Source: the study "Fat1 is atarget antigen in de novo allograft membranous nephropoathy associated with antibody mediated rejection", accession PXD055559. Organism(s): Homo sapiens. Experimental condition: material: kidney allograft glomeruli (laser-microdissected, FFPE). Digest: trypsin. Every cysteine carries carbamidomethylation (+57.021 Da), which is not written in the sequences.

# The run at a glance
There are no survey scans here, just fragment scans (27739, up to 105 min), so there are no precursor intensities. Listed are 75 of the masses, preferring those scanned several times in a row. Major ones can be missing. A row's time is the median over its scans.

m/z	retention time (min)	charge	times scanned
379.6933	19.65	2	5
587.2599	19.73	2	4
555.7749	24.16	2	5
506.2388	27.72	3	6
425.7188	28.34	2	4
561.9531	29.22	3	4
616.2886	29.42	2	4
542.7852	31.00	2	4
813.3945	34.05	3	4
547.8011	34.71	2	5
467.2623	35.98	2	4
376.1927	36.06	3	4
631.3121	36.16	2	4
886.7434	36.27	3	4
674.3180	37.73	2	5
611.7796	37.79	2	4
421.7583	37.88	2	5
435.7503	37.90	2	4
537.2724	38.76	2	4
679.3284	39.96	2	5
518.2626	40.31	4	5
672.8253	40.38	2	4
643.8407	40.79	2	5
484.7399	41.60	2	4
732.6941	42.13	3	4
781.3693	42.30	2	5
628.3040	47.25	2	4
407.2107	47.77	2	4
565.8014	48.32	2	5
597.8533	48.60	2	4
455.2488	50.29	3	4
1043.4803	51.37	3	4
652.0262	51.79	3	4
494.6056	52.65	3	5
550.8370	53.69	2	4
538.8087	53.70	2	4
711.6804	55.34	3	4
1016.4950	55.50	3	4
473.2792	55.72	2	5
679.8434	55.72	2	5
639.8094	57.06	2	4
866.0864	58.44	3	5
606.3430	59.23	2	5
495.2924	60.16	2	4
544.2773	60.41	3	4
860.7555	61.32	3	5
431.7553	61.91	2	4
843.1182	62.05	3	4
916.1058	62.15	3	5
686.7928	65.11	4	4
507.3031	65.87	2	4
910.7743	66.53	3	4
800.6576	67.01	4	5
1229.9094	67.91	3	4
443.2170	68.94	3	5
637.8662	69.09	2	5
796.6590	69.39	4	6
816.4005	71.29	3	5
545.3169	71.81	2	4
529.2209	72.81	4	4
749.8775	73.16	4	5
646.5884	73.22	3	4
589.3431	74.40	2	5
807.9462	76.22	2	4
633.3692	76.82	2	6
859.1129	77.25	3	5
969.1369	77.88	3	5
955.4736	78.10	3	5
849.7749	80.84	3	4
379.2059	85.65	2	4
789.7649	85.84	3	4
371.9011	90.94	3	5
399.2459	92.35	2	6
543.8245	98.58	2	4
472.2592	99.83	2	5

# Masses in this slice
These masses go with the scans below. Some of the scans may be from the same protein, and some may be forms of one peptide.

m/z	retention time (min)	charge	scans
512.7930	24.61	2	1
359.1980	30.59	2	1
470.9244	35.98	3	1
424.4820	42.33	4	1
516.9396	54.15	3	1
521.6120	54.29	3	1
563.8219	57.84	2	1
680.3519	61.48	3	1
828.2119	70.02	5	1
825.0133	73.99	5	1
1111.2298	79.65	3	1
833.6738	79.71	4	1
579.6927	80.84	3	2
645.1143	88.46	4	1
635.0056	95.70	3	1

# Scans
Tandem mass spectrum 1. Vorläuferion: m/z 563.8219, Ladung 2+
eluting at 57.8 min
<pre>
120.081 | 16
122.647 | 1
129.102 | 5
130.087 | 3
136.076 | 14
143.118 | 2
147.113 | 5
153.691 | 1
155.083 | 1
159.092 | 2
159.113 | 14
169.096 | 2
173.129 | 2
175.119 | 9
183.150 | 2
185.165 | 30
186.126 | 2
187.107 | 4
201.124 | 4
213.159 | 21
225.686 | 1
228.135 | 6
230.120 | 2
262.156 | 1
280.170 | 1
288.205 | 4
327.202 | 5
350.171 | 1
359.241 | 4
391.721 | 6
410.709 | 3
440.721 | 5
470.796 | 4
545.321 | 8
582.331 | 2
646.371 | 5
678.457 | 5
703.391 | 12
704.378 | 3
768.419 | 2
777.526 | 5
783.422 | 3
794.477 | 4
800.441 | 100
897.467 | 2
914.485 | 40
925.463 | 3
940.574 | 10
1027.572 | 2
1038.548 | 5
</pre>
Marked peaks:
ion	m/z
y1+	175.119
y2+	288.205
y3+	359.241
y4+	545.321
y5+	646.371
y6+	703.391
y7+	800.441
y8+	914.485
y9+	1027.572
b2+	213.159
b3+	327.202
b6+	582.331
y7-NH3+	783.422
y7-H2O++	391.721
y8-NH3+	897.467
a2+	185.165
int PG	155.083
int LN	228.135
imm W	159.092
Best candidate: VLNPGTWALR (99%)
From: Laminin subunit alpha-5 (LAMA5, O15230)

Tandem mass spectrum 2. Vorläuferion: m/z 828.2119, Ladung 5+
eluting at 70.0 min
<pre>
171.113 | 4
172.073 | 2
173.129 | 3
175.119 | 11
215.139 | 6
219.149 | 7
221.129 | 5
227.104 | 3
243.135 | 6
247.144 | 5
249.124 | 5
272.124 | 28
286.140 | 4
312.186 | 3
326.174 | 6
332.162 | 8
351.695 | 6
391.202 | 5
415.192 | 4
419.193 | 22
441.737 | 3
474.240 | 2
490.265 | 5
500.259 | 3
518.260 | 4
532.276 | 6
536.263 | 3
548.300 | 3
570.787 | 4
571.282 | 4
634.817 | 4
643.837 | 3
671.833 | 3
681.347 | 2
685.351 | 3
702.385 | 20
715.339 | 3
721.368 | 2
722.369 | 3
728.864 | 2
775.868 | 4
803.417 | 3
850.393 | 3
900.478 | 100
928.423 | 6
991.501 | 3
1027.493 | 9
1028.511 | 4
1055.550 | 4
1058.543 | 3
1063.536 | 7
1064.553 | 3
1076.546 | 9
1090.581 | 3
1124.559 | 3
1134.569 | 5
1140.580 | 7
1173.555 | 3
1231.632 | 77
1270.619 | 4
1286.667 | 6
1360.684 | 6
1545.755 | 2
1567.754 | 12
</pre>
Marked peaks:
ion	m/z
y1+	175.119
y4+	548.300
y6+	702.385
y6++	351.695
y7+	803.417
y8+	900.478
y9+	1063.536
y9++	532.276
y10+	1134.569
y11+	1231.632
y12+	1360.684
b3+	272.124
b4+	419.193
b5+	518.260
b13++	715.339
y6-NH3+	685.351
y8-H2O++	441.737
y12-H2O++	671.833
y13-NH3++	728.864
b5-H2O+	500.259
a5+	490.265
int GN	172.073
int IT	215.139
int VF-CO	219.149
int TF-CO	221.129
int EP	227.104
int LE	243.135
int VF	247.144
int TF	249.124
int PAY	332.162
Best candidate: GDVFVPMESRPDVVLQGNQM[Oxidation]SITFLEPAYPTPGHVHR (75%) / GDVFVPM[Oxidation]ESRPDVVLQGNQMSITFLEPAYPTPGHVHR (15%)
From: Laminin subunit alpha-5 (LAMA5, O15230)

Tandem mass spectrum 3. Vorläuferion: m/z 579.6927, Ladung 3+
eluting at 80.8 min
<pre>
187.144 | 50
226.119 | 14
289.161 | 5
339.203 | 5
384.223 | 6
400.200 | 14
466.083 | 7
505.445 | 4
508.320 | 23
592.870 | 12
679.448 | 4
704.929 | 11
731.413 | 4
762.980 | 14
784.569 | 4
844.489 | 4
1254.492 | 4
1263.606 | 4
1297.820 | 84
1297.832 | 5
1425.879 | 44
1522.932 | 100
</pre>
Marked peaks:
ion	m/z
y2+	289.161
y7+	844.489
y10++	592.870
y11+	1297.820
y12+	1425.879
y13+	1522.932
y12-NH3++	704.929
a2+	187.144
int PQ	226.119
int LPQ	339.203
int PQLLAK[Dimethyl]	679.448
Best candidate: TLPQLLAK[Dimethyl]LSILENR (85%) / other (15%)
From: Laminin subunit alpha-5 (LAMA5, O15230)

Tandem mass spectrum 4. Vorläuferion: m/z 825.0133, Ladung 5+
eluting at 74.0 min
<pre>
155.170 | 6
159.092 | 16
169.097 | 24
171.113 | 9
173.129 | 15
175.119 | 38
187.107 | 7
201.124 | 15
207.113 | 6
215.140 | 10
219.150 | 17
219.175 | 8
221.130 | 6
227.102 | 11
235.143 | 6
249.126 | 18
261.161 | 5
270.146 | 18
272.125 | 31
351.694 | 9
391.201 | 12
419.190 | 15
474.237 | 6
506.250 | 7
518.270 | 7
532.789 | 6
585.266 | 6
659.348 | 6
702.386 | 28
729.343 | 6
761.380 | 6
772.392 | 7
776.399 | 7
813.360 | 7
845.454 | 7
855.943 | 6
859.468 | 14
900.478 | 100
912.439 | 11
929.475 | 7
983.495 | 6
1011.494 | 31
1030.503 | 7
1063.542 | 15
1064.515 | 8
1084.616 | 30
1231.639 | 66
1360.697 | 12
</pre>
Marked peaks:
ion	m/z
y1+	175.119
y6+	702.386
y6++	351.694
y8+	900.478
y9+	1063.542
y11+	1231.639
y12+	1360.697
b3+	272.125
b4+	419.190
b5+	518.270
a4+	391.201
int PA	169.097
int SI-CO	173.129
int SI	201.124
int IT	215.140
int TF-CO	221.130
int EP	227.102
int TF	249.126
int FL	261.161
Best candidate: GDVFVPMESRPDVVLQGNQMSITFLEPAYPTPGHVHR (90%)
From: Laminin subunit alpha-5 (LAMA5, O15230)

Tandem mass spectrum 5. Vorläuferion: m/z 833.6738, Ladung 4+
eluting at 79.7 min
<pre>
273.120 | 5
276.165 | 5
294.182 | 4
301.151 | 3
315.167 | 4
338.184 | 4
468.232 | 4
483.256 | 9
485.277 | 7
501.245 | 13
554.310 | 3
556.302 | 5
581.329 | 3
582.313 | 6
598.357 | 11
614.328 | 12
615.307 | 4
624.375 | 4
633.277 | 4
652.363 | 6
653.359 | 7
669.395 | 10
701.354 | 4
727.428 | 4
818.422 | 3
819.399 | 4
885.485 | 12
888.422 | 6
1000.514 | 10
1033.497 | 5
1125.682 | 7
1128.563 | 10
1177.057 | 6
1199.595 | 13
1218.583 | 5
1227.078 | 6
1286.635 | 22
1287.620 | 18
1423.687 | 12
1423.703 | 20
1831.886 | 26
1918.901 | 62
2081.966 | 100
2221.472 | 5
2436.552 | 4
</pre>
Marked peaks:
ion	m/z
y2+	338.184
y3+	501.245
y4+	614.328
y7+	885.485
y8+	1000.514
y9+	1128.563
y10+	1199.595
y11+	1286.635
y12+	1423.703
y16+	1831.886
y17+	1918.901
y18+	2081.966
y22++	1227.078
y24+++	888.422
b6+	598.357
b7+	669.395
y22-NH3++	1218.583
b6-NH3+	581.329
b7-NH3+	652.363
int TGN	273.120
int SNV	301.151
int LSN	315.167
int PLTGN	483.256
Best candidate: LALSNVAPLTGNVYSGFGFHSAQDSALLYYR (99%)
From: Laminin subunit alpha-5 (LAMA5, O15230)

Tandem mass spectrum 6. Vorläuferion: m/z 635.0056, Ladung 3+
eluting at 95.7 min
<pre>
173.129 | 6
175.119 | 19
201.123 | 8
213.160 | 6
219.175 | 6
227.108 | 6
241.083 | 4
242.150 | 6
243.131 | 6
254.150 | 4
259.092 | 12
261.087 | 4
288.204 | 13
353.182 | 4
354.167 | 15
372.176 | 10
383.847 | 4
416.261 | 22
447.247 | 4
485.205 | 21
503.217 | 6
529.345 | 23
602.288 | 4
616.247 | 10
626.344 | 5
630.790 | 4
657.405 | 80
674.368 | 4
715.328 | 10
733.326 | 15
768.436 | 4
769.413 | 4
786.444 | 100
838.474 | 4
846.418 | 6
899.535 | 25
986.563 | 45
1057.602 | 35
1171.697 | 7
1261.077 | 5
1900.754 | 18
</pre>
Marked peaks:
ion	m/z
y1+	175.119
y2+	288.204
y3+	416.261
y4+	529.345
y5+	657.405
y6+	786.444
y7+	899.535
y8+	986.563
y9+	1057.602
b2+	259.092
b3+	372.176
b4+	503.217
b6+	733.326
b7+	846.418
y6-H2O+	768.436
y6-NH3+	769.413
b2-H2O+	241.083
b3-H2O+	354.167
b4-H2O+	485.205
b5-H2O+	616.247
int SL-CO	173.129
int SL	201.123
int VL	213.160
int QL	242.150
Best candidate: EELMMVLASLEQLQIR (99%)
From: Laminin subunit alpha-5 (LAMA5, O15230)

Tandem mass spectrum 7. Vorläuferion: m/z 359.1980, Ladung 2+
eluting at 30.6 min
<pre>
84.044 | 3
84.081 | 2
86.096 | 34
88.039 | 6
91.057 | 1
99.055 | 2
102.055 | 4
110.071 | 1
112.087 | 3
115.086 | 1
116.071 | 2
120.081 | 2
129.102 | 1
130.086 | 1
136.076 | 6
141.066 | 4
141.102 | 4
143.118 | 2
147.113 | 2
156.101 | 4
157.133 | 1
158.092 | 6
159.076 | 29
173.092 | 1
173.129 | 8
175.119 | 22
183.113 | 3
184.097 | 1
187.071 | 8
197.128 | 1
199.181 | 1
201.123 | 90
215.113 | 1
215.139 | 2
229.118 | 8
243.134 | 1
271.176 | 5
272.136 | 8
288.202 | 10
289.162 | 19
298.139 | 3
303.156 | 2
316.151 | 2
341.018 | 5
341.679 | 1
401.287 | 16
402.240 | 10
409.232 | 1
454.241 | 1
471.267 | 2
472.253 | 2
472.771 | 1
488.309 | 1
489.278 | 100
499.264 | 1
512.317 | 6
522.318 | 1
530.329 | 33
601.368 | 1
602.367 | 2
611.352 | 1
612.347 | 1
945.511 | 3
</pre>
Marked peaks:
ion	m/z
y1+	175.119
y3+	289.162
y5+	489.278
y6+	602.367
b2+	229.118
b3+	316.151
y1-NH3+	158.092
y2-NH3+	215.113
y3-NH3+	272.136
y5-H2O+	471.267
y5-NH3+	472.253
b3-H2O+	298.139
a1+	88.039
a2+	201.123
imm L/I	86.096
imm R-NH3	112.087
Best candidate: DISIGGR (95%)
From: Laminin subunit alpha-5 (LAMA5, O15230)

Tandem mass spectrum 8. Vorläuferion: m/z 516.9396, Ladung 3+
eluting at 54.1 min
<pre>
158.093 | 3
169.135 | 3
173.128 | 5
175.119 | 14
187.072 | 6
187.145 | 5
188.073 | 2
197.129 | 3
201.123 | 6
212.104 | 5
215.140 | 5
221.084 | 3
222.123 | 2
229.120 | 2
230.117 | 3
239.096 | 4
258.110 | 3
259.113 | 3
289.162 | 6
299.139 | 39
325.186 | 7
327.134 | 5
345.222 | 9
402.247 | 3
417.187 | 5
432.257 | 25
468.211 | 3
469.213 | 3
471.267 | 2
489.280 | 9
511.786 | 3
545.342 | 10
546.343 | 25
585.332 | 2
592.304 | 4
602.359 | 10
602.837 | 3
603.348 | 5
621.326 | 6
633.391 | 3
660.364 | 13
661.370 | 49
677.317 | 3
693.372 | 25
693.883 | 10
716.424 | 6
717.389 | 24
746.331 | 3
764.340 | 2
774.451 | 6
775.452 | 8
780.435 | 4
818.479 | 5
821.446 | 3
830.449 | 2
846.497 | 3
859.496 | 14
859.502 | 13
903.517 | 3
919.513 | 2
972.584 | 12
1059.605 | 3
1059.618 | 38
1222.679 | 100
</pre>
Compared with scan 7, the neutral mass is about 831.42 Da heavier. Recurring here: that scan's y1+, y3+, y5+ and y6+.
Marked peaks:
ion	m/z
y1+	175.119
y3+	289.162
y4+	402.247
y5+	489.280
y6+	602.359
y7+	717.389
y8+	859.502
y9+	972.584
y10+	1059.618
y11+	1222.679
y12++	693.372
b2+	327.134
y1-NH3+	158.093
y5-H2O+	471.267
y6-NH3+	585.332
y11-H2O++	602.837
a2+	299.139
int SI-CO	173.128
int SI	201.123
int DI	229.120
Best candidate: YYYSIK[Methyl]DISIGGR (90%)
From: Laminin subunit alpha-5 (LAMA5, O15230)

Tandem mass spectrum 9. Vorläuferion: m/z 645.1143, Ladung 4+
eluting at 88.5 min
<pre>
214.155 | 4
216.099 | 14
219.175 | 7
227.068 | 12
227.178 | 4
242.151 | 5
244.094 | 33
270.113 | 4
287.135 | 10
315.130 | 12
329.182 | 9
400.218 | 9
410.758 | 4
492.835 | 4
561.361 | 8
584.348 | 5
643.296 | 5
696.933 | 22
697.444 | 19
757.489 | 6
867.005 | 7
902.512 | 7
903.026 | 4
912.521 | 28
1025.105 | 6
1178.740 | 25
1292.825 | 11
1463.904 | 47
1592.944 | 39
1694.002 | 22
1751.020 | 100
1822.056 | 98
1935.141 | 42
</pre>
Marked peaks:
ion	m/z
y7+	757.489
y9++	492.835
y10++	561.361
y11+	1178.740
y13++	696.933
y14+	1463.904
y15+	1592.944
y16+	1694.002
y17+	1751.020
y17+++	584.348
y18+	1822.056
y19+	1935.141
b2+	244.094
b3+	315.130
b6+	643.296
y17-H2O++	867.005
y18-H2O++	902.512
y18-NH3++	903.026
b2-NH3+	227.068
a2+	216.099
a3+	287.135
int QL-CO	214.155
int LL	227.178
int QL	242.151
int SQL	329.182
int ASQL	400.218
Best candidate: DQASQLLAGTEATLGHAK[Dimethyl]TLLAAIR (85%) / other (15%)
From: Laminin subunit alpha-5 (LAMA5, O15230)

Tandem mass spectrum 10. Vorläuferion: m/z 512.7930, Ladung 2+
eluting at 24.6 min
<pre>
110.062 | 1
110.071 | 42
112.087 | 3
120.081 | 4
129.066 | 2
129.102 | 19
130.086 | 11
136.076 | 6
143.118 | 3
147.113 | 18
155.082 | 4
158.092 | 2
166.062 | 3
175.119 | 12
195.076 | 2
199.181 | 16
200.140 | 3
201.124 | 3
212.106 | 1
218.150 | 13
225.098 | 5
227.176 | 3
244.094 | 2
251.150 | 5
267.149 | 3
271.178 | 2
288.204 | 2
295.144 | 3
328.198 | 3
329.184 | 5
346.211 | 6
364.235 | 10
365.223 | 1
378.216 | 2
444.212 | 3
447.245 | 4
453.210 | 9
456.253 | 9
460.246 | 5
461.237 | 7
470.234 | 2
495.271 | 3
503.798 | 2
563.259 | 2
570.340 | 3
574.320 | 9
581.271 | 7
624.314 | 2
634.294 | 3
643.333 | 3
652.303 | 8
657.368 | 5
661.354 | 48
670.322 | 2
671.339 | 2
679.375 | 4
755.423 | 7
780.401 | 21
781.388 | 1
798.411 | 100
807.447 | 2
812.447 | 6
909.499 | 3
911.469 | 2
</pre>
Marked peaks:
ion	m/z
y1+	147.113
y2+	218.150
y3+	346.211
y4+	461.237
y5+	574.320
y6+	661.354
y7+	798.411
y8++	456.253
b2+	227.176
b3+	364.235
b6+	679.375
y1-H2O+	129.102
y1-NH3+	130.086
y2-H2O+	200.140
y2-NH3+	201.124
y3-H2O+	328.198
y3-NH3+	329.184
y4-NH3+	444.212
y7-H2O+	780.401
y7-NH3+	781.388
y8-H2O++	447.245
a2+	199.181
int HS	225.098
int DQ	244.094
int LH	251.150
int HSLD	453.210
imm H	110.071
Best candidate: LLHSLDQAK (99%)
From: Laminin subunit alpha-5 (LAMA5, O15230)

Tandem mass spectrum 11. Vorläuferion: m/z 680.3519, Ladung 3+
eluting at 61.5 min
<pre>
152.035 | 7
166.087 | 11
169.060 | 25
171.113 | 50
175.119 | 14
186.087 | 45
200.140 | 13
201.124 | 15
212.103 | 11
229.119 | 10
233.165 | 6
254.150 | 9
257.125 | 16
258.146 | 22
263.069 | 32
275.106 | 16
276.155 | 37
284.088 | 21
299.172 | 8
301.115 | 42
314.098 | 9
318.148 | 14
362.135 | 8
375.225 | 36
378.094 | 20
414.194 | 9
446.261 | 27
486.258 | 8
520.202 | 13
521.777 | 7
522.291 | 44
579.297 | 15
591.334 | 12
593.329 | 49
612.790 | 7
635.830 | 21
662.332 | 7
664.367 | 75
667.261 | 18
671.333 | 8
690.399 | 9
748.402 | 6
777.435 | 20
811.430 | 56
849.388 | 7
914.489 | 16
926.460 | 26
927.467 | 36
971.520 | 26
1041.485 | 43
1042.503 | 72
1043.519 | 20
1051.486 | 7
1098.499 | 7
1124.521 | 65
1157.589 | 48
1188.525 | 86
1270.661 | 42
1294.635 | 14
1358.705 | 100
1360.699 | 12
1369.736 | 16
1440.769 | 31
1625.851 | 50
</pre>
Marked peaks: none made
Best candidate: unassigned

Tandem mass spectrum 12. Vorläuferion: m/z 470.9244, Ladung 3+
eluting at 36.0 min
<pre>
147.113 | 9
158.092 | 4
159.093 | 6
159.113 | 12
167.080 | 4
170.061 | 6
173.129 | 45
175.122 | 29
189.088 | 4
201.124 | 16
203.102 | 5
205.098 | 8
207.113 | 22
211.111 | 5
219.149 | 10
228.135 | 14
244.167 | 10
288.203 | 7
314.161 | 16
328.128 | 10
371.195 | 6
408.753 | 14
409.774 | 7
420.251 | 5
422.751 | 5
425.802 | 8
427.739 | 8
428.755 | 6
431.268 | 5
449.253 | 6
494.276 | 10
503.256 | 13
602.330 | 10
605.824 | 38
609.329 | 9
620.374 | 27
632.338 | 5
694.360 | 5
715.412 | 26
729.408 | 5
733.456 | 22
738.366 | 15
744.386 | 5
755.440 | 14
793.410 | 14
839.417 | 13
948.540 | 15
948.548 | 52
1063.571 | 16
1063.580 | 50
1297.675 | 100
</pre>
Marked peaks:
ion	m/z
y1+	175.122
y5+	620.374
y6+	733.456
y8+	948.548
y9+	1063.571
y10++	605.824
y11+	1297.675
b2+	201.124
y1-NH3+	158.092
y7-NH3++	422.751
a2+	173.129
int ST	189.088
int TT	203.102
Best candidate: ISFDSQISTTK[Dimethyl]R (85%) / other (15%)
From: Laminin subunit alpha-5 (LAMA5, O15230)

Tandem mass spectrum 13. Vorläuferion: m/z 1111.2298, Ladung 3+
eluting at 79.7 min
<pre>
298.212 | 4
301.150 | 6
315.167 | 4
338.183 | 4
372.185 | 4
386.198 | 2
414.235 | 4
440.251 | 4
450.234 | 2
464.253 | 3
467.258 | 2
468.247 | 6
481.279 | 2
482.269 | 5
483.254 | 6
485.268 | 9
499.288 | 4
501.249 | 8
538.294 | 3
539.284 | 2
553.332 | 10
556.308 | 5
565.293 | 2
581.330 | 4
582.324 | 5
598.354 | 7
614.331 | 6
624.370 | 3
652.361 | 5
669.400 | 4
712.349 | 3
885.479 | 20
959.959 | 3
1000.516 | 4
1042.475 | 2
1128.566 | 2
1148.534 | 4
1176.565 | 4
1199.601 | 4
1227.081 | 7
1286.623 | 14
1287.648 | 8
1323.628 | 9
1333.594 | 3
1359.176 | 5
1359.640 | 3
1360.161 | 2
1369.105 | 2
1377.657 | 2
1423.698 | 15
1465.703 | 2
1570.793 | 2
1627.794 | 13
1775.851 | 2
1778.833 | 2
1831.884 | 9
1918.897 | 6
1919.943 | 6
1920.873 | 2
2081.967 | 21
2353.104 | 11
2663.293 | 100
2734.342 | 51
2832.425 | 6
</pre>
Same neutral mass as scan 5, in a different charge state and at about the same time. Shared peaks include that scan's y9+, y10+, y11+, y12+, y16+, y17+, y18+ and y22++.
Marked peaks:
ion	m/z
y2+	338.183
y3+	501.249
y4+	614.331
y7+	885.479
y8+	1000.516
y9+	1128.566
y10+	1199.601
y11+	1286.623
y12+	1423.698
y12++	712.349
y13+	1570.793
y14+	1627.794
y16+	1831.884
y17+	1918.897
y17++	959.959
y18+	2081.967
y21++	1176.565
y22++	1227.081
y24+	2663.293
y25+	2734.342
b3+	298.212
b5+	499.288
b6+	598.354
b7+	669.400
y24-NH3++	1323.628
y25-NH3++	1359.176
y27-NH3++	1465.703
b5-H2O+	481.279
b5-NH3+	482.269
b6-NH3+	581.330
b7-NH3+	652.361
int SNV	301.150
int LSN	315.167
int LSNV	414.235
int PLTGN	483.254
int PLTGNV	582.324
Best candidate: LALSNVAPLTGNVYSGFGFHSAQDSALLYYR (99%)
From: Laminin subunit alpha-5 (LAMA5, O15230)

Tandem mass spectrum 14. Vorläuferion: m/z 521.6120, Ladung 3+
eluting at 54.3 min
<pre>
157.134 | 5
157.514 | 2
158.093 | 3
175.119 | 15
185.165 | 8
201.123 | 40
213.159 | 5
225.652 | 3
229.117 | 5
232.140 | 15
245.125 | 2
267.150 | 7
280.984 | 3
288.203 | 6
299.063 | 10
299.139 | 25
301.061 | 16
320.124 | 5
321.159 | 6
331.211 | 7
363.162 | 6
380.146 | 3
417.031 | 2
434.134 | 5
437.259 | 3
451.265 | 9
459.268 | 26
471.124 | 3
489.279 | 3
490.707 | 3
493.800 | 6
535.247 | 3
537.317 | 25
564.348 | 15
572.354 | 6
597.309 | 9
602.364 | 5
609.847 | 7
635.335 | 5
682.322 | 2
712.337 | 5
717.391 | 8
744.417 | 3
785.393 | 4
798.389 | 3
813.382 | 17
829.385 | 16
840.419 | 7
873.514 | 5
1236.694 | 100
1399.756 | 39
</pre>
Against scan 8, the neutral mass is about 14.02 Da heavier. Shared peaks include that scan's y1+, y5+, y6+ and y7+. Moved by the same mass: that scan's y8+ to 873.514, y11+ to 1236.694.
Marked peaks:
ion	m/z
y1+	175.119
y2+	232.140
y5+	489.279
y6+	602.364
y7+	717.391
y8+	873.514
y8++	437.259
y9++	493.800
y10++	537.317
y11+	1236.694
y12+	1399.756
y1-NH3+	158.093
y11-H2O++	609.847
a2+	299.139
int SI	201.123
int DI	229.117
Best candidate: YYYSIK[Dimethyl]DISIGGR (90%)
From: Laminin subunit alpha-5 (LAMA5, O15230)

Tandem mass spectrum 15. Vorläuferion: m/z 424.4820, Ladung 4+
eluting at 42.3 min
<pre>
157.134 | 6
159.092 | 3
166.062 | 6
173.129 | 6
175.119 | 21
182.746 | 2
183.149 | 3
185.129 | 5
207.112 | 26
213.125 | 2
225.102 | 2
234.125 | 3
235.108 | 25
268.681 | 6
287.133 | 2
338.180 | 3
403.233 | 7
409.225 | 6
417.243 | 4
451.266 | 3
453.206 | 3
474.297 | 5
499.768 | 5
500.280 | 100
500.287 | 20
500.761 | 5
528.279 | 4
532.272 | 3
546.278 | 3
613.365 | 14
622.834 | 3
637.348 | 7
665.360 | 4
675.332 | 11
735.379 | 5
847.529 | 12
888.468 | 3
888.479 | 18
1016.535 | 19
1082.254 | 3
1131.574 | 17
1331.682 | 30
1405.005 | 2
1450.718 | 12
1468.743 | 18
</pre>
Relative to scan 10, this peptide measures about 670.33 Da heavier. Moved by the same mass: scan 10's y2+ to 888.479 (y7+ here), y3+ to 1016.535 (y8+ here), y4+ to 1131.574 (y9+ here), y6+ to 1331.682 (y11+ here), y7+ to 1468.743 (y12+ here).
Marked peaks:
ion	m/z
y1+	175.119
y3+	417.243
y5+	675.332
y6++	409.225
y7+	888.479
y8+	1016.535
y9+	1131.574
y10++	622.834
y11+	1331.682
y12+	1468.743
b4+	451.266
y2-NH3+	287.133
y4-H2O+	528.279
y8-H2O++	499.768
y12-H2O+	1450.718
int LHS	338.180
int HSLD	453.206
Best candidate: LLHSLDQAK[Methyl]EELER (90%)
From: Laminin subunit alpha-5 (LAMA5, O15230)

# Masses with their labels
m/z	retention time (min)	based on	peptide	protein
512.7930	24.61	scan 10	LLHSLDQAK	LAMA5
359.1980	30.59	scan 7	DISIGGR	LAMA5
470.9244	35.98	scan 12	ISFDSQISTTK[Dimethyl]R	LAMA5
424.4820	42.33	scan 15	LLHSLDQAK[Methyl]EELER	LAMA5
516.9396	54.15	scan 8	YYYSIK[Methyl]DISIGGR	LAMA5
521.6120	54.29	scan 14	YYYSIK[Dimethyl]DISIGGR	LAMA5
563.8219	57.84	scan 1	VLNPGTWALR	LAMA5
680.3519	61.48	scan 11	not assigned	-
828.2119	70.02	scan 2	GDVFVPMESRPDVVLQGNQM[Oxidation]SITFLEPAYPTPGHVHR (site uncertain)	LAMA5
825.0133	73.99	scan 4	GDVFVPMESRPDVVLQGNQMSITFLEPAYPTPGHVHR	LAMA5
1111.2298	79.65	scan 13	LALSNVAPLTGNVYSGFGFHSAQDSALLYYR	LAMA5
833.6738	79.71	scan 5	LALSNVAPLTGNVYSGFGFHSAQDSALLYYR	LAMA5
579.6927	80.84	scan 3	TLPQLLAK[Dimethyl]LSILENR	LAMA5
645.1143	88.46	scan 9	DQASQLLAGTEATLGHAK[Dimethyl]TLLAAIR	LAMA5
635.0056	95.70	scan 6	EELMMVLASLEQLQIR	LAMA5

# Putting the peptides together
- Scans 1, 2, 3, 4, 5, 6, 7, 8, 9, 10, 12, 13, 14 and 15: 11 peptides of Laminin subunit alpha-5 (LAMA5, O15230). These scans cover residues 287-299, 990-999, 1723-1759, 1781-1796, 2259-2283, 2443-2456, 2689-2703, 2954-2965 and 3135-3165 of its 3695 residues.